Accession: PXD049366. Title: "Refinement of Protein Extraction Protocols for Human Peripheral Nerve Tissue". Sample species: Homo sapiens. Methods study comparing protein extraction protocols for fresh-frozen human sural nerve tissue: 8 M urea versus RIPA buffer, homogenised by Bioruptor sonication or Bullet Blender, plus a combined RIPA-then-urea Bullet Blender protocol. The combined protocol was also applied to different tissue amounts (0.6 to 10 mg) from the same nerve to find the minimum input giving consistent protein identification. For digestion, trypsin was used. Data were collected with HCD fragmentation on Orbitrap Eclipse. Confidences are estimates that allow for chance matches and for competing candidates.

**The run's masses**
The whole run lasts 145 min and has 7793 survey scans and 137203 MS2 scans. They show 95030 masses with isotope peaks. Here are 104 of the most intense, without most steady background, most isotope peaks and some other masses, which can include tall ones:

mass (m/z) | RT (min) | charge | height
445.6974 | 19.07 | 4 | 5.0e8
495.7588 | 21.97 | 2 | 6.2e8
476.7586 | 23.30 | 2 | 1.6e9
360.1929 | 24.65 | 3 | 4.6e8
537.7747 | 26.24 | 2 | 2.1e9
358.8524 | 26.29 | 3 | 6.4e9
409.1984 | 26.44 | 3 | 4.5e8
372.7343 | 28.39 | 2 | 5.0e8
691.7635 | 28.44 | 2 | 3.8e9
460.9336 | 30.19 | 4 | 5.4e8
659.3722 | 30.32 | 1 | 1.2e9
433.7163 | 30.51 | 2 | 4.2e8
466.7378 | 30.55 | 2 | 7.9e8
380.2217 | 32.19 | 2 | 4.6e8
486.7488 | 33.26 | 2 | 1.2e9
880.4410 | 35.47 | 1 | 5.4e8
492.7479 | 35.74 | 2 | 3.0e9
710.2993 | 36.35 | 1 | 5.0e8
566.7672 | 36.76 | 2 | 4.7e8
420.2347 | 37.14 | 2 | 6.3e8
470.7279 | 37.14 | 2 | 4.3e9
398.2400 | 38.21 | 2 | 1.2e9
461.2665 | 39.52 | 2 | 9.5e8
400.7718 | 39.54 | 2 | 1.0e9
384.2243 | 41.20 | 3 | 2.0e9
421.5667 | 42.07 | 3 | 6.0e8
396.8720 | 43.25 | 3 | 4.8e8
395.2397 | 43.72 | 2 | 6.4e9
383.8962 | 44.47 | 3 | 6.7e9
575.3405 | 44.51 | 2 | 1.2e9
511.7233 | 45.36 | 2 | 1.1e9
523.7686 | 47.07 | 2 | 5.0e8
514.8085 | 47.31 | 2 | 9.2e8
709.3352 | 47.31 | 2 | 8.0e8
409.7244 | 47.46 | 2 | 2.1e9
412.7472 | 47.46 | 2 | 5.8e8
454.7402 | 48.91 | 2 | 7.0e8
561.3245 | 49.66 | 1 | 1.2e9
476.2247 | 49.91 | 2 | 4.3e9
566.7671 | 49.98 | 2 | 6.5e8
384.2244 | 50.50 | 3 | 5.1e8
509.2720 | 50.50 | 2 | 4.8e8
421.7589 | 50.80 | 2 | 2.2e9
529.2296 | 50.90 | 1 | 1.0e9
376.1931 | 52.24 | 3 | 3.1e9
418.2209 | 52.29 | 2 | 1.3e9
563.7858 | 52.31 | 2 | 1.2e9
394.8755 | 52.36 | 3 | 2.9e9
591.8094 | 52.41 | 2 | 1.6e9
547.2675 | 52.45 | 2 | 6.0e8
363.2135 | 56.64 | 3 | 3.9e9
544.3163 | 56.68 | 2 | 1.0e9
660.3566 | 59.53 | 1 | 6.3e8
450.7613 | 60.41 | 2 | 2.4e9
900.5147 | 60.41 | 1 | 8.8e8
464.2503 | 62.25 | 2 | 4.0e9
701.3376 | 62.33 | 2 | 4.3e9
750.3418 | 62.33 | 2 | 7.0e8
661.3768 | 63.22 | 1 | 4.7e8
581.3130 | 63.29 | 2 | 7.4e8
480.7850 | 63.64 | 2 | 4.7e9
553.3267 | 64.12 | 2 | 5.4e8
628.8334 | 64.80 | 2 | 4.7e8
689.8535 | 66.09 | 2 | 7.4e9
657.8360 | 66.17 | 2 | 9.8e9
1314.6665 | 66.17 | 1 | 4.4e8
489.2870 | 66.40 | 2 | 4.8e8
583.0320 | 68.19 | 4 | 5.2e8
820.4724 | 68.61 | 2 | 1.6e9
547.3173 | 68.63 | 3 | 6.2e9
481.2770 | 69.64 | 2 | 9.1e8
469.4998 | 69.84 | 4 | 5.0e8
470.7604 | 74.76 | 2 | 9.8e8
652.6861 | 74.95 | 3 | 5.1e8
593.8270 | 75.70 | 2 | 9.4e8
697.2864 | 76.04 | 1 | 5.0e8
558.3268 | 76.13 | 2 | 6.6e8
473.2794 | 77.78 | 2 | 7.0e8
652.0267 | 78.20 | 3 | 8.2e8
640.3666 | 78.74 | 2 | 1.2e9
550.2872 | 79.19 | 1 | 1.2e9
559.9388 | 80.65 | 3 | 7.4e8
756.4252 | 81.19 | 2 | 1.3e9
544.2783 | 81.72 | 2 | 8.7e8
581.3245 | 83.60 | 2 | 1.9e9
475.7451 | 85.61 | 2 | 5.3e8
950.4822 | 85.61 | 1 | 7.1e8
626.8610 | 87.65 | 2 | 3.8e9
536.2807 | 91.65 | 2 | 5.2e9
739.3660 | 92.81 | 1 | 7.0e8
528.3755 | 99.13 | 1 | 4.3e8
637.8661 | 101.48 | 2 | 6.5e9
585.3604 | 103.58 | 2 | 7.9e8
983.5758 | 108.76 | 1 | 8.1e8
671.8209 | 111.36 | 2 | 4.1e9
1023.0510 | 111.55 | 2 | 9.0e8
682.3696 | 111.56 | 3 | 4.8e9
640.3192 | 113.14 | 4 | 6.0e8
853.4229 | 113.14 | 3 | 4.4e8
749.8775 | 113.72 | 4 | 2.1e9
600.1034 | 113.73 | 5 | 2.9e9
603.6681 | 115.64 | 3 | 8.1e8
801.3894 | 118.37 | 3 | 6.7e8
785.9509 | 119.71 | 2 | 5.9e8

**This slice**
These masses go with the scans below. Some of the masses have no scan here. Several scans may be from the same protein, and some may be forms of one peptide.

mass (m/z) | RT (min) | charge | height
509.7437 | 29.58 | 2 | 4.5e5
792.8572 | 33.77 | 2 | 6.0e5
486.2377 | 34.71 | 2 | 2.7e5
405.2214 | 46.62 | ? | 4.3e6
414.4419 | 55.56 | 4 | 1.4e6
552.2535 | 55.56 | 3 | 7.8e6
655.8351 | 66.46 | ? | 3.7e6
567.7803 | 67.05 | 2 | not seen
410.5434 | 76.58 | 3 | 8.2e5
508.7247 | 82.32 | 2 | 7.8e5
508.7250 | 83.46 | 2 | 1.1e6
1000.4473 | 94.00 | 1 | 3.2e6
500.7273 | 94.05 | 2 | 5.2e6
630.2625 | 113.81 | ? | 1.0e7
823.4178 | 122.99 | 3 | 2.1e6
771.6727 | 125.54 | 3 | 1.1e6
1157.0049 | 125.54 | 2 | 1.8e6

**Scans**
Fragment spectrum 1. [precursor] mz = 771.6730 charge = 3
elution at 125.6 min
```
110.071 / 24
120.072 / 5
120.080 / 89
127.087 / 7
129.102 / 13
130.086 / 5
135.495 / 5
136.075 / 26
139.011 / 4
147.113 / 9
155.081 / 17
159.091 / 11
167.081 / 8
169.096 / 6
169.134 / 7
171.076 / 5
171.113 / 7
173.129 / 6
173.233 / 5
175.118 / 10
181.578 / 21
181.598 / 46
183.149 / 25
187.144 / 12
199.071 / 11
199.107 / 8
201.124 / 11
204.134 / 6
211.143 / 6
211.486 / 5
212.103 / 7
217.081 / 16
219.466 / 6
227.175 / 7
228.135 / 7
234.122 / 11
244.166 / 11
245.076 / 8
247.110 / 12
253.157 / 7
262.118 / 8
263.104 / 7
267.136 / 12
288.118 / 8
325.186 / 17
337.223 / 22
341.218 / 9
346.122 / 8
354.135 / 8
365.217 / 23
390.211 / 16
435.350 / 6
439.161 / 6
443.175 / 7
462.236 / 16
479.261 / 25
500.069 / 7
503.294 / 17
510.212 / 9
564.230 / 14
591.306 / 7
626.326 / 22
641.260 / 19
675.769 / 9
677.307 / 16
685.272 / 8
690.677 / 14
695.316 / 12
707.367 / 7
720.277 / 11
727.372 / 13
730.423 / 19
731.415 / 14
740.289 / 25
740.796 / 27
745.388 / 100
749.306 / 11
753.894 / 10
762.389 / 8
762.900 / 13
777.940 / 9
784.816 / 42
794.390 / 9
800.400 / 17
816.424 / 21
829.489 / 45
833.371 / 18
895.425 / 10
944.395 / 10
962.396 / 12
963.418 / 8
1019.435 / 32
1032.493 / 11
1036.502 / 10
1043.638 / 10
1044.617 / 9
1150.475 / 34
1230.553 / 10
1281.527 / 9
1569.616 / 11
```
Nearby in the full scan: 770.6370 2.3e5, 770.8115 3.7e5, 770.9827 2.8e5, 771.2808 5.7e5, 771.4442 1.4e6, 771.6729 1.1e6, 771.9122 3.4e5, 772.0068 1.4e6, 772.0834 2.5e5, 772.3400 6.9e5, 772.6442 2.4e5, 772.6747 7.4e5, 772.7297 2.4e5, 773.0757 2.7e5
Peptide candidates:
1. NPTDEYLEGMMSEAPGPINFT (confident, 99%)
Protein: Myosin regulatory light polypeptide 9 (MYL9, P24844)
Ions assigned: y2 at 267.14; y5 at 591.31; y7 at 745.39; y8 at 816.42; y10 at 1032.49; b2 at 212.10; b6 at 720.28; b7 at 833.37; b8 at 962.40; b9 at 1019.44; b10 at 1150.48; b11 at 1281.53; y7-H2O at 727.37; b8-H2O at 944.40; internal-SEA at 288.12; internal-PIN at 325.19; internal-TDE at 346.12; internal-PGPI at 365.22; internal-PTDE at 443.18; internal-PGPIN at 479.26; internal-PGPINF at 626.33; immonium F at 120.08; immonium Y at 136.08

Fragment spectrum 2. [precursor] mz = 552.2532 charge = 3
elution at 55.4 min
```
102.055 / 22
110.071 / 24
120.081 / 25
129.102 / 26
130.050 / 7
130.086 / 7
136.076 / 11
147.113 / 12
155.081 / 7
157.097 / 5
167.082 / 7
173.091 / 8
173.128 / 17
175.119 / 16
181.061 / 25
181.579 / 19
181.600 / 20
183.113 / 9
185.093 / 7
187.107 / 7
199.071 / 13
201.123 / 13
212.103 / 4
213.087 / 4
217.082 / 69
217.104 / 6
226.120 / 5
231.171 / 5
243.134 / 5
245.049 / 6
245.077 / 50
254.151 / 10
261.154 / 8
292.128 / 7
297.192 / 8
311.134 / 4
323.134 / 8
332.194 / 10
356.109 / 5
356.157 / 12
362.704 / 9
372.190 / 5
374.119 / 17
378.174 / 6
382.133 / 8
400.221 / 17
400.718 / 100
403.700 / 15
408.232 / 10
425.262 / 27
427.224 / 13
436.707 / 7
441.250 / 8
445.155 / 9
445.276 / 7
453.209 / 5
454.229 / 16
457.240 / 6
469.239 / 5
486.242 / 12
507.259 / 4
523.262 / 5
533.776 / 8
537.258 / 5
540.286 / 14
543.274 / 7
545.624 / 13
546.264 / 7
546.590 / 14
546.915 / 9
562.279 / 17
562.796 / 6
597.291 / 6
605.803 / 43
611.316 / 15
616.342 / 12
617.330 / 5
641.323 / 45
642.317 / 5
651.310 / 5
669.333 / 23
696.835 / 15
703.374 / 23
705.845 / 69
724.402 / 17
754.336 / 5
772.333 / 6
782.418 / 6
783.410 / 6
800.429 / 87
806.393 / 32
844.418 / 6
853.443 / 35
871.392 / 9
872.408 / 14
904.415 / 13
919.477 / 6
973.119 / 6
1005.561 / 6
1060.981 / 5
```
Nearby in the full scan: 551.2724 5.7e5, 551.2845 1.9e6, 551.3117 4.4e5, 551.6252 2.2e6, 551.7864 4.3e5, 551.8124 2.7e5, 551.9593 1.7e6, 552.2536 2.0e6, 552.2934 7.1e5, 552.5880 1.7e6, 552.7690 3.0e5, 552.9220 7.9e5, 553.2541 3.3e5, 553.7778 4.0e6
Peptide candidates:
1. DEEASGFIHEDHLR (confident, 99%)
Protein: Myosin regulatory light polypeptide 9 (MYL9, P24844)
Ions assigned: y1 at 175.12; y3 at 425.26; y4 at 540.29; y5 at 669.33; y6 at 806.39; y6 2+ at 403.70; y7 at 919.48; y8 2+ at 533.78; y10 2+ at 605.80; y11 2+ at 641.32; y12 2+ at 705.85; b2 at 245.08; b3 at 374.12; b4 at 445.16; y3-NH3 at 408.23; y4-NH3 at 523.26; y10-NH3 2+ at 597.29; y12-H2O 2+ at 696.84; b3-H2O at 356.11; a2 at 217.08; internal-SGF at 292.13; internal-HED at 382.13; immonium E at 102.06; immonium H at 110.07; immonium F at 120.08

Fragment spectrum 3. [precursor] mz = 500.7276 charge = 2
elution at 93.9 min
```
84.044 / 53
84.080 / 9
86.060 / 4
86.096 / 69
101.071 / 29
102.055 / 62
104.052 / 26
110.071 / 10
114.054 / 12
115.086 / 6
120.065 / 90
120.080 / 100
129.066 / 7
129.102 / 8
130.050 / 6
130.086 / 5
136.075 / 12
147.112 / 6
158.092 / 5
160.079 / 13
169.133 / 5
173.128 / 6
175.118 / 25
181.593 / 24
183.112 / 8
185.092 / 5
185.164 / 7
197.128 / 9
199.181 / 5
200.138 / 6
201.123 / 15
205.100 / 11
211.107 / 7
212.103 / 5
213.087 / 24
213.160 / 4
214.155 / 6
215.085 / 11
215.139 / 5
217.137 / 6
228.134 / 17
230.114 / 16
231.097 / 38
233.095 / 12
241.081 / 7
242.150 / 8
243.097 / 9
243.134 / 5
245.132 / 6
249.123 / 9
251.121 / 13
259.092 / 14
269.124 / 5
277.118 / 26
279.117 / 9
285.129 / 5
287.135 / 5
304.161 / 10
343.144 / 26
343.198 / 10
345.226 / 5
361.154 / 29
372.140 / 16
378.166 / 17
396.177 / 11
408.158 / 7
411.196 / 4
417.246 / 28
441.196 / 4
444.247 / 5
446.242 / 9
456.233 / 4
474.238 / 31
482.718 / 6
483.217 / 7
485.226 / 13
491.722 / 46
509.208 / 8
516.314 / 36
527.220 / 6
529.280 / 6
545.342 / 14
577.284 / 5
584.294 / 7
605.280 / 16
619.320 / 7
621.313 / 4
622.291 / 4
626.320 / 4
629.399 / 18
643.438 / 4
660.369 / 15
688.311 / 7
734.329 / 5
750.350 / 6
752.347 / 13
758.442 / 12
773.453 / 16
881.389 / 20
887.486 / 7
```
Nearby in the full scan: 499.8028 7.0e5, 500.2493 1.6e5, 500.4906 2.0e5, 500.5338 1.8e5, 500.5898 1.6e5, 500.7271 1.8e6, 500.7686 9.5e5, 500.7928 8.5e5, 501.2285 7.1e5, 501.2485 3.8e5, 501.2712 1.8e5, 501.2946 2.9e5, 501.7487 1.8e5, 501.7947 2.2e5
Peptide candidates:
1. MTQIMFET (confident, 98%)
Protein: Actin, cytoplasmic 2 (ACTG1, P63261) (or a close relative)
Ions assigned: y1 at 120.07; y3 at 396.18; y4 at 527.22; b2 at 233.10; b3 at 361.15; b4 at 474.24; b5 at 605.28; b6 at 752.35; b7 at 881.39; y1-H2O at 102.06; y2-H2O at 231.10; y3-H2O at 378.17; y4-H2O at 509.21; y5-H2O at 622.29; y6-H2O at 750.35; b2-H2O at 215.09; b3-H2O at 343.14; b4-H2O at 456.23; a2 at 205.10; a4 at 446.24; a5 at 577.28; precursor-H2O 2+ at 491.72; internal-TQ-H2O at 212.10; internal-QI-CO at 214.16; internal-IM-CO at 217.14; internal-TQ at 230.11; internal-QI at 242.15; internal-IM at 245.13; internal-FE-CO at 249.12; internal-MF-CO at 251.12; internal-FE at 277.12; internal-MF at 279.12; internal-TQI at 343.20; internal-MFE at 408.16; immonium E-H2O at 84.04; immonium L/I at 86.10; immonium Q at 101.07; immonium M at 104.05; immonium F at 120.08

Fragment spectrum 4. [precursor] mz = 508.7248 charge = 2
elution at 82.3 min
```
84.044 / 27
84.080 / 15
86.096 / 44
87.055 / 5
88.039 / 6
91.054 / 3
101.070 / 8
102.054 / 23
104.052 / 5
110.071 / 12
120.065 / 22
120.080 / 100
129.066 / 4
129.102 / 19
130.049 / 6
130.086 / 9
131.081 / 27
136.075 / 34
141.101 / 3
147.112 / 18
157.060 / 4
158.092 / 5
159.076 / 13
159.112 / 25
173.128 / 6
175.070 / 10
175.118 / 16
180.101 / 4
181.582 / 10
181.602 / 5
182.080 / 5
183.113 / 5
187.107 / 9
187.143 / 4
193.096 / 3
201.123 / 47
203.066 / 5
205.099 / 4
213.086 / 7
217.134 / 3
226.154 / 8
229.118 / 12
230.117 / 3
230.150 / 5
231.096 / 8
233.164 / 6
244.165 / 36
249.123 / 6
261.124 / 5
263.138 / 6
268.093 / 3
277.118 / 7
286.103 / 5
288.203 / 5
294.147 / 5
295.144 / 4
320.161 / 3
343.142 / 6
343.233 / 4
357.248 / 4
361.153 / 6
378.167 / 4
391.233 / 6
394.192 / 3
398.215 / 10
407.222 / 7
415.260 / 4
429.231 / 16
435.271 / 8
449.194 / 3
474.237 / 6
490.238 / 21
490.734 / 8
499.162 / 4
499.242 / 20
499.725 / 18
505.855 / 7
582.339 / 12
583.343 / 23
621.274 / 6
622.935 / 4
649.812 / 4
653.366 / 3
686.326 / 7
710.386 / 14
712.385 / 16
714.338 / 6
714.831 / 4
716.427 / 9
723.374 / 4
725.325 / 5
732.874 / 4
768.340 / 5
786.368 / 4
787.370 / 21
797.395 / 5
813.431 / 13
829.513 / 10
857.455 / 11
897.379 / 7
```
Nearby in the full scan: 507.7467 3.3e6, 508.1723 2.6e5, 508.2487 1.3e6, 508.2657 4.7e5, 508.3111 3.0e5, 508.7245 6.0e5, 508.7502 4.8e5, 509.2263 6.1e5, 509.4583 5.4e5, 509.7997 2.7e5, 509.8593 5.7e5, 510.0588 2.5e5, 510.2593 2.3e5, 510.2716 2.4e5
Relative to scan 3, this peptide measures about 15.99 Da heavier. Shared peaks include that scan's b3, b4 and y1. Shifted by that mass: that scan's b5 to 621.27, b6 to 768.34, b7 to 897.38.
Peptide candidates:
1. MTQIM(ox)FET (likely, 70%)
2. anything else (unlikely, 30%)
Protein: Actin, cytoplasmic 2 (ACTG1, P63261) (or a close relative), if the peptide is right
Ions assigned: y1 at 120.07; b3 at 361.15; b4 at 474.24; b5 at 621.27; b6 at 768.34; b7 at 897.38; y1-H2O at 102.05; y2-H2O at 231.10; y3-H2O at 378.17; b3-H2O at 343.14; a2 at 205.10; immonium E-H2O at 84.04; immonium L/I at 86.10; immonium Q at 101.07; immonium M at 104.05; immonium F at 120.08

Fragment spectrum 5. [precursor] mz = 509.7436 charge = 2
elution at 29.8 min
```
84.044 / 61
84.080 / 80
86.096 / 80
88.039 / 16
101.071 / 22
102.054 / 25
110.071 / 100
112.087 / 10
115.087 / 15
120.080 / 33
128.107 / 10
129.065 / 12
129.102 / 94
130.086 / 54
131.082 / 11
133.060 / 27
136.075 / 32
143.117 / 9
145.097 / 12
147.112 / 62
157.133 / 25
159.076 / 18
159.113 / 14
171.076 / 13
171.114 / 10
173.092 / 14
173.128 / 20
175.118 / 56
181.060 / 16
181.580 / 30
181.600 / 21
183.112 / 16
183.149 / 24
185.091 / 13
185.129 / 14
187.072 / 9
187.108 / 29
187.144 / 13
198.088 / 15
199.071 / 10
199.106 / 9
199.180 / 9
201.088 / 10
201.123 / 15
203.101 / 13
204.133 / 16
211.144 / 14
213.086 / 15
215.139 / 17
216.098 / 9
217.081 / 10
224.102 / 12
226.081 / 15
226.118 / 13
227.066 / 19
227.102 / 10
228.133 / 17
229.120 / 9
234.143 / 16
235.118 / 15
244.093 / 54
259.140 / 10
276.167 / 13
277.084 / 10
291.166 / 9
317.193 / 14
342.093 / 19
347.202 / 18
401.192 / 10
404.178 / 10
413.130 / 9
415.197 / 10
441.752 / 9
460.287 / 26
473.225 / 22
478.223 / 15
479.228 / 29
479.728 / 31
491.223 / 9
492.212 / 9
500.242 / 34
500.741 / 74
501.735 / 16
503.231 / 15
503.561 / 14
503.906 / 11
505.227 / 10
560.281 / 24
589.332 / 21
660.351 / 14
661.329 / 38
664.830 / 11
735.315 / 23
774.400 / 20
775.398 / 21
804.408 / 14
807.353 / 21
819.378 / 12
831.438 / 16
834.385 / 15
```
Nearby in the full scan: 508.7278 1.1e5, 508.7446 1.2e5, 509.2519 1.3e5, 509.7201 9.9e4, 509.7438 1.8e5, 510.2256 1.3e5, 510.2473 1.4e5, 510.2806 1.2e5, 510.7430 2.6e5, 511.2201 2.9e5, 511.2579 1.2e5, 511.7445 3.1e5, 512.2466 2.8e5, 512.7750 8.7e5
Peptide candidates:
1. QDDAELATR (confident, 99%)
Protein: Catenin beta-1 (CTNNB1, P35222) (or a close relative)
Ions assigned: y1 at 175.12; y2 at 276.17; y3 at 347.20; y4 at 460.29; y5 at 589.33; y7 at 775.40; b2 at 244.09; y2-NH3 at 259.14; b2-H2O at 226.08; b2-NH3 at 227.07; b3-NH3 at 342.09; b4-NH3 at 413.13; a1 at 101.07; a2 at 216.10; precursor-H2O 2+ at 500.74; immonium E-H2O at 84.04; immonium L/I at 86.10; immonium D at 88.04; immonium E at 102.05; immonium R-NH3 at 112.09

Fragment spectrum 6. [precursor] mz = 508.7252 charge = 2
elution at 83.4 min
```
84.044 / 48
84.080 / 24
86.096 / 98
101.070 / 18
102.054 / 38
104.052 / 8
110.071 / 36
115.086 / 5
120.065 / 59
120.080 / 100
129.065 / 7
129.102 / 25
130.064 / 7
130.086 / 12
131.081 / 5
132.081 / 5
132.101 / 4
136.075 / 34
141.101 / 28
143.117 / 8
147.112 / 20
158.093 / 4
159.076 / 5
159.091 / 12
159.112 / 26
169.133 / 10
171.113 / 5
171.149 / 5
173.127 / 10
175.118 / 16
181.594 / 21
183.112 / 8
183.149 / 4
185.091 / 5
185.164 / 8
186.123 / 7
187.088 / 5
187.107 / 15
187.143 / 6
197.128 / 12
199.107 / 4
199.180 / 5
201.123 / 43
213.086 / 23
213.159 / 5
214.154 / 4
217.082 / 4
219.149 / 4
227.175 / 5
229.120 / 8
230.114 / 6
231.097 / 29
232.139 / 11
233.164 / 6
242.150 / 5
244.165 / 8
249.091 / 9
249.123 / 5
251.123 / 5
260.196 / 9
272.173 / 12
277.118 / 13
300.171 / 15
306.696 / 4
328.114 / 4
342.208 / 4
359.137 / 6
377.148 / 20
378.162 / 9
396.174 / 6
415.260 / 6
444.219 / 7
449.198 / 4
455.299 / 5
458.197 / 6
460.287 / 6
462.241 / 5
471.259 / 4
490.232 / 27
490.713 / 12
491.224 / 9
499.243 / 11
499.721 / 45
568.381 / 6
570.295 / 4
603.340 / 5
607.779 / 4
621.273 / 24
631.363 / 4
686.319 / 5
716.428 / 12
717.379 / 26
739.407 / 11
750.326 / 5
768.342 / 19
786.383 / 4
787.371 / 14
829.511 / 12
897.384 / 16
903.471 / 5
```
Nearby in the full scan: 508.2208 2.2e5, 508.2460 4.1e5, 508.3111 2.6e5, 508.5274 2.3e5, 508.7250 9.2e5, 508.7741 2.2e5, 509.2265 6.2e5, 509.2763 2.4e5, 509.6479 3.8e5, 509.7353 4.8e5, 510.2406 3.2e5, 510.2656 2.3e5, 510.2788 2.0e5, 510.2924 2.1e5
Compared with scan 3, this peptide measures about 16.00 Da heavier. Recurring here: that scan's y1 and y3. Shifted by that mass: scan 3's b2 to 249.09, b3 to 377.15, b4 to 490.23, b5 to 621.27, b6 to 768.34.
Peptide candidates:
1. M(ox)TQIMFET (confident, 99%)
Protein: Actin, cytoplasmic 2 (ACTG1, P63261) (or a close relative)
Ions assigned: y1 at 120.07; y3 at 396.17; b2 at 249.09; b3 at 377.15; b4 at 490.23; b5 at 621.27; b6 at 768.34; b7 at 897.38; y1-H2O at 102.05; y2-H2O at 231.10; y3-H2O at 378.16; b2-CH4SO at 185.09; b3-H2O at 359.14; b6-H2O at 750.33; a4 at 462.24; precursor-H2O 2+ at 499.72; immonium E-H2O at 84.04; immonium L/I at 86.10; immonium Q at 101.07; immonium M at 104.05; immonium F at 120.08

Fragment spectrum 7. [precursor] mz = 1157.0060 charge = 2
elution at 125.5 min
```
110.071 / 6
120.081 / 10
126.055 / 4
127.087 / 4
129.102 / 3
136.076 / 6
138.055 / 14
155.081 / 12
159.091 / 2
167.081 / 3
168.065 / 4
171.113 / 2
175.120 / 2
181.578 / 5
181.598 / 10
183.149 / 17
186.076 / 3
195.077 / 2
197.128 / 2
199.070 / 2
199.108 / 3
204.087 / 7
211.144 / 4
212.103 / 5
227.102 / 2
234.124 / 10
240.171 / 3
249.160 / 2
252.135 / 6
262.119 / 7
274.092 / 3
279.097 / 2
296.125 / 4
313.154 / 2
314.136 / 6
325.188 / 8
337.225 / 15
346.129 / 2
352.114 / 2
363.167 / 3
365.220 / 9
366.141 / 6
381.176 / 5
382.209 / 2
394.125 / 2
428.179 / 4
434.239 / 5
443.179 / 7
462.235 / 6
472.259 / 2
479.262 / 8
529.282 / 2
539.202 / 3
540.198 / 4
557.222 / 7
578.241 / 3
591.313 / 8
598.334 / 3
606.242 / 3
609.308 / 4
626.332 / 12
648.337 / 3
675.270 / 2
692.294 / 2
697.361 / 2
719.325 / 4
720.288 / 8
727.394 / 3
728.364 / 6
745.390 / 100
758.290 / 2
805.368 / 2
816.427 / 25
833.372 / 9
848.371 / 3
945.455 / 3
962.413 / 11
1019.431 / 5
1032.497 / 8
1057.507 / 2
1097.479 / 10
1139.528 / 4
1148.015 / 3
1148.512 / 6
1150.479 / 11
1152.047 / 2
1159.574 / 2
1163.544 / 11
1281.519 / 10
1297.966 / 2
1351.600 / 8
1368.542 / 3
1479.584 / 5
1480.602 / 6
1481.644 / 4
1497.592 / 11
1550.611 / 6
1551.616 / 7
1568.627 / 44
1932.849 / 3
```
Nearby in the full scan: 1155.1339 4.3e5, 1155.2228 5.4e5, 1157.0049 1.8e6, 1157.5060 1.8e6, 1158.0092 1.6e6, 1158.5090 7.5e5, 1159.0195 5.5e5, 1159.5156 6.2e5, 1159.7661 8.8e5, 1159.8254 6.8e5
Same neutral mass as scan 1, in a different charge state and at about the same time. Shared peaks include that scan's b8, b9, b10, b11, y5, y7, y8 and y10.
Peptide candidates:
1. NPTDEYLEGMMSEAPGPINFT (confident, 99%)
Protein: Myosin regulatory light polypeptide 9 (MYL9, P24844)
Ions assigned: y3 at 381.18; y5 at 591.31; y6 at 648.34; y7 at 745.39; y8 at 816.43; y10 at 1032.50; y11 at 1163.54; y13 at 1351.60; b2 at 212.10; b3 at 313.15; b4 at 428.18; b5 at 557.22; b6 at 720.29; b7 at 833.37; b8 at 962.41; b9 at 1019.43; b10 at 1150.48; b11 at 1281.52; b12 at 1368.54; b13 at 1497.59; b14 at 1568.63; b18 at 1932.85; y3-H2O at 363.17; y7-NH3 at 728.36; b2-NH3 at 195.08; b3-NH3 at 296.13; b5-NH3 at 540.20; b13-H2O at 1479.58; b14-H2O at 1550.61; b14-NH3 at 1551.62; a6 at 692.29; precursor-H2O 2+ at 1148.02; precursor-NH3 2+ at 1148.51; internal-PG-CO at 127.09; internal-PG at 155.08; internal-PT-CO at 171.11; internal-PI-CO at 183.15; internal-PT at 199.11; internal-PI at 211.14; internal-NF-CO at 234.12; internal-PGP at 252.14; internal-NF at 262.12; internal-PTD at 314.14; internal-PIN at 325.19; internal-TDE at 346.13; internal-PGPI at 365.22; internal-GPIN at 382.21; internal-PTDE at 443.18; internal-PINF at 472.26; internal-PGPIN at 479.26; internal-PTDEY at 606.24; internal-PGPINF at 626.33; internal-PTDEYL at 719.33; immonium F at 120.08; immonium Y at 136.08

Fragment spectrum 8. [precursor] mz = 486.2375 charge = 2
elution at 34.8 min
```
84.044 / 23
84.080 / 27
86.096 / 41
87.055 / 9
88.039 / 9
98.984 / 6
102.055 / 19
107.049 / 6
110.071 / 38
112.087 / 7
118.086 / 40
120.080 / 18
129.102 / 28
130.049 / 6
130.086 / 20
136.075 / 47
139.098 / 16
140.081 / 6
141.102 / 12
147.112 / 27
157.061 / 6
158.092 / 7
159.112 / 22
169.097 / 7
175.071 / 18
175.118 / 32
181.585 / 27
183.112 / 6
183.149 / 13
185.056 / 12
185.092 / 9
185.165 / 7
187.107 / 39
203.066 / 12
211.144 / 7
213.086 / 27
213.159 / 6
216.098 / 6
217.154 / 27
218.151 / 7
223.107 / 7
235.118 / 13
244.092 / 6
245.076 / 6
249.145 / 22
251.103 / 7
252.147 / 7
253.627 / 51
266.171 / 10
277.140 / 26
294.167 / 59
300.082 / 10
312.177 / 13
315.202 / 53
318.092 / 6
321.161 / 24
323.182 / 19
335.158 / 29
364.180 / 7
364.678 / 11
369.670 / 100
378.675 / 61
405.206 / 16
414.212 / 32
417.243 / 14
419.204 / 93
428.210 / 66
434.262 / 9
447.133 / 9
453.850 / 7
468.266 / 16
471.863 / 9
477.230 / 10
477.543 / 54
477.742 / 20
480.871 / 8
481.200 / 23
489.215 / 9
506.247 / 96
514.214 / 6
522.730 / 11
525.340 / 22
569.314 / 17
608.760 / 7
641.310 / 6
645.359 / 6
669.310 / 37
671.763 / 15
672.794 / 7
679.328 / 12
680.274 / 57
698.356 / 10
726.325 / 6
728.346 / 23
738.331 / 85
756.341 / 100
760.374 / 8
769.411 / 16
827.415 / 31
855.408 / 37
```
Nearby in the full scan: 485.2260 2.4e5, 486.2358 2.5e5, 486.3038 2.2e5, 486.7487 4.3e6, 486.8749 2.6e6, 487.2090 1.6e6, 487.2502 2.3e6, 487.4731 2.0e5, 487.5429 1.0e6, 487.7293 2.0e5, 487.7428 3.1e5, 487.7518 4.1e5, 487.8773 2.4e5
Peptide candidates:
1. DSDEPIPAK (likely, 80%)
2. anything else (unlikely, 20%)
Protein: Glyoxylate reductase/hydroxypyruvate reductase (GRHPR, Q9UBQ7), if the peptide is right
Ions assigned: y1 at 147.11; y2 at 218.15; y3 at 315.20; y5 at 525.34; y7 at 769.41; b2 at 203.07; b3 at 318.09; b4 at 447.13; y1-H2O at 129.10; y1-NH3 at 130.09; b2-H2O at 185.06; b3-H2O at 300.08; a1 at 88.04; a2 at 175.07; precursor-H2O 2+ at 477.23; immonium E-H2O at 84.04; immonium K-NH3 at 84.08; immonium L/I at 86.10; immonium E at 102.06

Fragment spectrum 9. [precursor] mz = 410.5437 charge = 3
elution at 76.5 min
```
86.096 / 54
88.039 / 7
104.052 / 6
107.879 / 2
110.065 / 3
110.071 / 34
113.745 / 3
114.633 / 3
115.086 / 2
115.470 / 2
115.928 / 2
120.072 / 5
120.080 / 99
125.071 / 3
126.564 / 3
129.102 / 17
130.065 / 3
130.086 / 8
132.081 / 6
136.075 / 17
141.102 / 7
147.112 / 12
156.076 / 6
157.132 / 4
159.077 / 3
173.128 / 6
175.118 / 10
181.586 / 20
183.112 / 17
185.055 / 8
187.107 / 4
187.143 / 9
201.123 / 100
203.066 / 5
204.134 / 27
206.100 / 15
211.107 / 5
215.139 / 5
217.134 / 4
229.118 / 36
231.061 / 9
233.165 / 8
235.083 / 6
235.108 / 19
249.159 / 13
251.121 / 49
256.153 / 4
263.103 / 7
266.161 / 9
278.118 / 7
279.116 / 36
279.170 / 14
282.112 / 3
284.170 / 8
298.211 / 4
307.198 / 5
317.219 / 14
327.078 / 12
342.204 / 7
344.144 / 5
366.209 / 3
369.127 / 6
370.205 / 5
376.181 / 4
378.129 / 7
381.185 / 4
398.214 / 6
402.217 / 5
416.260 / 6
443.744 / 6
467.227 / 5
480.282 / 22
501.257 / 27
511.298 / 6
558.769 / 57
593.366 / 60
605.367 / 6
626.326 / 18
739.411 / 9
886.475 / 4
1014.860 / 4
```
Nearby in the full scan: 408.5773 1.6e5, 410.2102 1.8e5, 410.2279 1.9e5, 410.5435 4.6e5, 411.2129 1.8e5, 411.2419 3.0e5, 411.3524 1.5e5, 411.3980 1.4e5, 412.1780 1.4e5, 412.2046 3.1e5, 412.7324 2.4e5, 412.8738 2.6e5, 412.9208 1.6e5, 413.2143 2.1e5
Peptide candidates:
1. LDDFLDLNHK (confident, 99%)
Protein: Ubiquitin-like domain-containing CTD phosphatase 1 (UBLCP1, Q8WVY7)
Ions assigned: y1 at 147.11; y2 at 284.17; y3 at 398.21; y4 at 511.30; y4 2+ at 256.15; y5 at 626.33; y6 at 739.41; y6 2+ at 370.21; y7 at 886.48; y7 2+ at 443.74; y8 2+ at 501.26; y9 2+ at 558.77; b2 at 229.12; b3 at 344.14; y1-H2O at 129.10; y1-NH3 at 130.09; y2-H2O at 266.16; y3-NH3 at 381.19; b2-H2O at 211.11; a2 at 201.12; internal-DD-CO at 203.07; internal-DD at 231.06; internal-DF-CO at 235.11; internal-DF at 263.10; internal-DDF at 378.13; immonium L/I at 86.10; immonium D at 88.04; immonium H at 110.07; immonium F at 120.08
Apparently also in the isolation window: DLLYIGK (2+, m/z 411.24): y2 at 204.13; y3 at 317.22; b3 at 342.20; y4 at 480.28; y5 at 593.37

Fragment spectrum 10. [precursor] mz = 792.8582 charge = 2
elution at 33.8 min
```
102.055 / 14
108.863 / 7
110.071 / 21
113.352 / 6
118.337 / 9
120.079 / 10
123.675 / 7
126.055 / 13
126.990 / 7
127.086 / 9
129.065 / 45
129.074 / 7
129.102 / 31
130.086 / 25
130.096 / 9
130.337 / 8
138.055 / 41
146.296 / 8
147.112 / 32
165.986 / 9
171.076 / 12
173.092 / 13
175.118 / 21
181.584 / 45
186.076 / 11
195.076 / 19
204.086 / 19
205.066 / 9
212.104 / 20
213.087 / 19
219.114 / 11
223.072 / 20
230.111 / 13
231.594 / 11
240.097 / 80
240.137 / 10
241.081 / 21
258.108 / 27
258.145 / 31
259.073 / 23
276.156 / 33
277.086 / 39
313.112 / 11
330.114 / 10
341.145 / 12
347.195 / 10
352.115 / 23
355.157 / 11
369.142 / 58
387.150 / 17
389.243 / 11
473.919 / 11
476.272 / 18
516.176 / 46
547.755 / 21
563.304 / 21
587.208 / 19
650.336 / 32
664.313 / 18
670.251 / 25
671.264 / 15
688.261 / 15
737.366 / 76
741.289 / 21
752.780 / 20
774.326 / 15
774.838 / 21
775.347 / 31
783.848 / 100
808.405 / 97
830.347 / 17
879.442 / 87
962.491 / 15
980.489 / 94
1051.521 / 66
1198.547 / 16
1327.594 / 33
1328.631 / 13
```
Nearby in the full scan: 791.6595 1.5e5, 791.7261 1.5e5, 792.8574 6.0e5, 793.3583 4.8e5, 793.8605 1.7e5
Peptide candidates:
1. EQEM(ox)ATAASSSSLEK (confident, 99%)
Protein: Actin, cytoplasmic 2 (ACTG1, P63261) (or a close relative)
Ions assigned: y1 at 147.11; y2 at 276.16; y3 at 389.24; y4 at 476.27; y5 at 563.30; y6 at 650.34; y7 at 737.37; y8 at 808.41; y9 at 879.44; y10 at 980.49; y11 at 1051.52; y12 at 1198.55; y13 at 1327.59; y13 2+ at 664.31; b2 at 258.11; b3 at 387.15; y1-H2O at 129.10; y1-NH3 at 130.09; y2-H2O at 258.15; b2-H2O at 240.10; b2-NH3 at 241.08; b3-H2O at 369.14; b4-H2O at 516.18; b5-H2O at 587.21; b6-H2O at 688.26; a1 at 102.06; a2 at 230.11; precursor-H2O 2+ at 783.85; internal-AT at 173.09; internal-EM(ox)-H2O at 259.07; internal-EM(ox) at 277.09

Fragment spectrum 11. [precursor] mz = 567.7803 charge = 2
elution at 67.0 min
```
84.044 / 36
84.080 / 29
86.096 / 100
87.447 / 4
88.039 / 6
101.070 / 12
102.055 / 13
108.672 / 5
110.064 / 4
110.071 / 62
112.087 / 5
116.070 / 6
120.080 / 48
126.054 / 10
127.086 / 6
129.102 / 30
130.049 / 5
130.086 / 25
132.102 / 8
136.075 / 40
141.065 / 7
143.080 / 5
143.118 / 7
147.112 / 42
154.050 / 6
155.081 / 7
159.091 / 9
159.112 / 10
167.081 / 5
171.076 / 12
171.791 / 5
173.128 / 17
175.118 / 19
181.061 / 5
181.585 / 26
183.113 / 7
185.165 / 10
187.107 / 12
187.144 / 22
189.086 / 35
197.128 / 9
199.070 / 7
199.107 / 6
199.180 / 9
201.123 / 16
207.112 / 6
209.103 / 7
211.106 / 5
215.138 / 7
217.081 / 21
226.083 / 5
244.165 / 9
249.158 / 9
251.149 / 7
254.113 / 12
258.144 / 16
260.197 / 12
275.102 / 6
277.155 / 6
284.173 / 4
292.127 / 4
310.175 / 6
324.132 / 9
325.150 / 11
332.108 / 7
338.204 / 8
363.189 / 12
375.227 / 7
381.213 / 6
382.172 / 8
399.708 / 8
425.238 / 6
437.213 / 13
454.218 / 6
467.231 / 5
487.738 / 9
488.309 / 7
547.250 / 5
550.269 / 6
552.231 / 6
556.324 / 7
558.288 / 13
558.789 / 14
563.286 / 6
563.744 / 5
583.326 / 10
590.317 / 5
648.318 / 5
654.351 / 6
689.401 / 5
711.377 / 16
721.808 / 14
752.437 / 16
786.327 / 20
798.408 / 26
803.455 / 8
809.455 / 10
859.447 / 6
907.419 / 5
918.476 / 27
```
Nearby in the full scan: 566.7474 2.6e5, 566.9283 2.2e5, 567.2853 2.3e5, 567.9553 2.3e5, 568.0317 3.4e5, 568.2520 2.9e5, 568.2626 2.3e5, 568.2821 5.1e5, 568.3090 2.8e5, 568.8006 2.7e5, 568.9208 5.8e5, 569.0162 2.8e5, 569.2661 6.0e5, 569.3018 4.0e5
Peptide candidates:
1. SEDDTVLDLK (confident, 99%)
Protein: Ubiquitin-like domain-containing CTD phosphatase 1 (UBLCP1, Q8WVY7)
Ions assigned: y1 at 147.11; y2 at 260.20; y3 at 375.23; y4 at 488.31; y7 at 803.46; y8 at 918.48; b2 at 217.08; b3 at 332.11; y1-H2O at 129.10; y1-NH3 at 130.09; b2-H2O at 199.07; a2 at 189.09; immonium E-H2O at 84.04; immonium K-NH3 at 84.08; immonium L/I at 86.10; immonium D at 88.04; immonium E at 102.06

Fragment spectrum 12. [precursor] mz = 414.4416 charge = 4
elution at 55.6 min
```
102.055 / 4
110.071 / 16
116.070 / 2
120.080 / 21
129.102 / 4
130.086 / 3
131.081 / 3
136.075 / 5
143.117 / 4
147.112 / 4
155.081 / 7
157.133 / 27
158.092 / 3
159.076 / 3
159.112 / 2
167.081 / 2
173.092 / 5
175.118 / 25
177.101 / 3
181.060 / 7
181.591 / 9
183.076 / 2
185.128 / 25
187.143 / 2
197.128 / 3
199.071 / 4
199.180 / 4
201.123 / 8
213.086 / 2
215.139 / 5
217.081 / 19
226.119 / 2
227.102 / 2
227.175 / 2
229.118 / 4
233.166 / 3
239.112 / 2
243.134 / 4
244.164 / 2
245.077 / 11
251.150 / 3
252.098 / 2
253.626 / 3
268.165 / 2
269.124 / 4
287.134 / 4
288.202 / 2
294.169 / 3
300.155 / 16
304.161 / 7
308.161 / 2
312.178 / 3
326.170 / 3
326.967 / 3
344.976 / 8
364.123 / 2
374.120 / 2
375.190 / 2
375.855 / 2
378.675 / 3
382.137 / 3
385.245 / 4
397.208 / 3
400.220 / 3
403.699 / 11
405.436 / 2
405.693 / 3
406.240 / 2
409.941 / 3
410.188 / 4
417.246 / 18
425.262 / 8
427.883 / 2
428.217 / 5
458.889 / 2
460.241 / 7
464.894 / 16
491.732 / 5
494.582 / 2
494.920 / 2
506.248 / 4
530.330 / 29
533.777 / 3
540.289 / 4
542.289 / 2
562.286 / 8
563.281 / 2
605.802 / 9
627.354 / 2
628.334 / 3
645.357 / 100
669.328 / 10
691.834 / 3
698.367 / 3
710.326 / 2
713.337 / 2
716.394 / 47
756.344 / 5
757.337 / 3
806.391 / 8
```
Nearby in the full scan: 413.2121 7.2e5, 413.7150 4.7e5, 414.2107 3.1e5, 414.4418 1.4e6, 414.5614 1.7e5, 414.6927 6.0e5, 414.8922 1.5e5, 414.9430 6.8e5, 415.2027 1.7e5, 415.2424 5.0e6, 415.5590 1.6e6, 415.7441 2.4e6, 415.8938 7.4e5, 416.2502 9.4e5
Same neutral mass as scan 2, at another charge and at about the same time. The peaks in common include scan 2's y1, y3, y4, y5, y6, y6 2+, y8 2+ and y10 2+.
Peptide candidates:
1. DEEASGFIHEDHLR (confident, 99%)
Protein: Myosin regulatory light polypeptide 9 (MYL9, P24844)
Ions assigned: y1 at 175.12; y2 at 288.20; y3 at 425.26; y4 at 540.29; y5 at 669.33; y6 at 806.39; y6 2+ at 403.70; y7 2+ at 460.24; y8 2+ at 533.78; y9 2+ at 562.29; y9 3+ at 375.19; y10 2+ at 605.80; y11 3+ at 427.88; b2 at 245.08; b3 at 374.12; y1-NH3 at 158.09; a2 at 217.08; precursor-H2O 4+ at 409.94; precursor-NH3 4+ at 410.19; internal-HED-H2O at 364.12; internal-HED at 382.14; immonium E at 102.06; immonium H at 110.07; immonium F at 120.08

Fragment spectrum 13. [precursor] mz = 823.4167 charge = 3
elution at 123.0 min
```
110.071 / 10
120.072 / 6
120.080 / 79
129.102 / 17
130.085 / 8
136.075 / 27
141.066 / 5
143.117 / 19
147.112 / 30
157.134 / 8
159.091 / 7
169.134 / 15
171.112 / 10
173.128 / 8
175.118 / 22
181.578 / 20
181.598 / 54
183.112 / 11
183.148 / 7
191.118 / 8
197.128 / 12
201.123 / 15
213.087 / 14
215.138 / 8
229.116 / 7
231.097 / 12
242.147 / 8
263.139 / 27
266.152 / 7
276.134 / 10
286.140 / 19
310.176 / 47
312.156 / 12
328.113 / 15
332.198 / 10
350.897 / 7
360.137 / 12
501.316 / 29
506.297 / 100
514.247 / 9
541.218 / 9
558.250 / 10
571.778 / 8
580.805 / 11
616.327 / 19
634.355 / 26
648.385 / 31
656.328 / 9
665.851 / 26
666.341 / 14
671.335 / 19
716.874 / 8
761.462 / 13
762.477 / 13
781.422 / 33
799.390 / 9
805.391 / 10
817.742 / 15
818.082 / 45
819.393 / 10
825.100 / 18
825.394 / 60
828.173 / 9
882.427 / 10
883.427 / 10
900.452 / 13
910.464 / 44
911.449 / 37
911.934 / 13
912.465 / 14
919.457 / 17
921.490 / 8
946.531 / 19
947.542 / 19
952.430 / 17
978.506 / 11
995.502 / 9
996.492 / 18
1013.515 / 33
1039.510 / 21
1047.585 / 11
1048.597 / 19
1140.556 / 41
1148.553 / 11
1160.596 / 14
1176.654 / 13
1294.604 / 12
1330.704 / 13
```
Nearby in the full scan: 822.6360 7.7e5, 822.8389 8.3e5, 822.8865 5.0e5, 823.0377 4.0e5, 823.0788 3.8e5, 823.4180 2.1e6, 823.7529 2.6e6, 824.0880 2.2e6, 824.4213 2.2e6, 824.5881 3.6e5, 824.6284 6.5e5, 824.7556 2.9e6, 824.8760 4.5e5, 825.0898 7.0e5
Peptide candidates:
1. GLDLNGGPDDPLQQTGQ(deam)LFGGLVR (probable, 85%)
2. anything else (unlikely, 15%)
Protein: Band 3 anion transport protein (SLC4A1, P02730)
Ions assigned: y1 at 175.12; y5 at 501.32; y6 at 648.39; y7 at 761.46; y9 at 947.54; y10 at 1048.60; y11 at 1176.65; y17 2+ at 921.49; y19 2+ at 978.51; b2 at 171.11; b3 at 286.14; y17-H2O 2+ at 912.47; y22-H2O 2+ at 1140.56; a2 at 143.12; precursor-NH3 3+ at 817.74; internal-PDD at 328.11; immonium F at 120.08

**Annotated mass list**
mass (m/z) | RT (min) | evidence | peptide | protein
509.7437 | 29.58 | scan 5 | QDDAELATR | CTNNB1 (or a close relative)
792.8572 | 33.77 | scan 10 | EQEM(ox)ATAASSSSLEK | ACTG1 (or a close relative)
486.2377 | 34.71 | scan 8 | DSDEPIPAK (uncertain) | GRHPR, if the peptide is right
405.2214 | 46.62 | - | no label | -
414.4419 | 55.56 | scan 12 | DEEASGFIHEDHLR | MYL9
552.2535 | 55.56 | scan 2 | DEEASGFIHEDHLR | MYL9
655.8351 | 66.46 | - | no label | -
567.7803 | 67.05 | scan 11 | SEDDTVLDLK | UBLCP1
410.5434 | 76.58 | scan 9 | LDDFLDLNHK | UBLCP1
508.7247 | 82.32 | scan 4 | MTQIM(ox)FET (uncertain) | ACTG1 (or a close relative), if the peptide is right
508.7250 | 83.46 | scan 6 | M(ox)TQIMFET | ACTG1 (or a close relative)
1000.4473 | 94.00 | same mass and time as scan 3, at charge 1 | MTQIMFET | ACTG1 (or a close relative)
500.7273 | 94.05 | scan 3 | MTQIMFET | ACTG1 (or a close relative)
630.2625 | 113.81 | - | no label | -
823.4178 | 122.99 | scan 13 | GLDLNGGPDDPLQQTGQ(deam)LFGGLVR | SLC4A1
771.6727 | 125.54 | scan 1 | NPTDEYLEGMMSEAPGPINFT | MYL9
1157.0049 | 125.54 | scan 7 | NPTDEYLEGMMSEAPGPINFT | MYL9

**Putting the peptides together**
- Scans 1, 2, 7 and 12: 2 peptides of Myosin regulatory light polypeptide 9 (MYL9, P24844). These scans cover residues 64-84 and 111-124 of its 172 residues.
- Scans 3, 6 and 10: 2 peptides of Actin, cytoplasmic 2 (ACTG1, P63261). These scans cover residues 119-126 and 224-238 of its 375 residues. Each could also come from a close relative. Scan 4 may belong here too.
- Scans 9 and 11: 2 peptides of Ubiquitin-like domain-containing CTD phosphatase 1 (UBLCP1, Q8WVY7). These scans cover residues 20-29 and 297-306 of its 318 residues.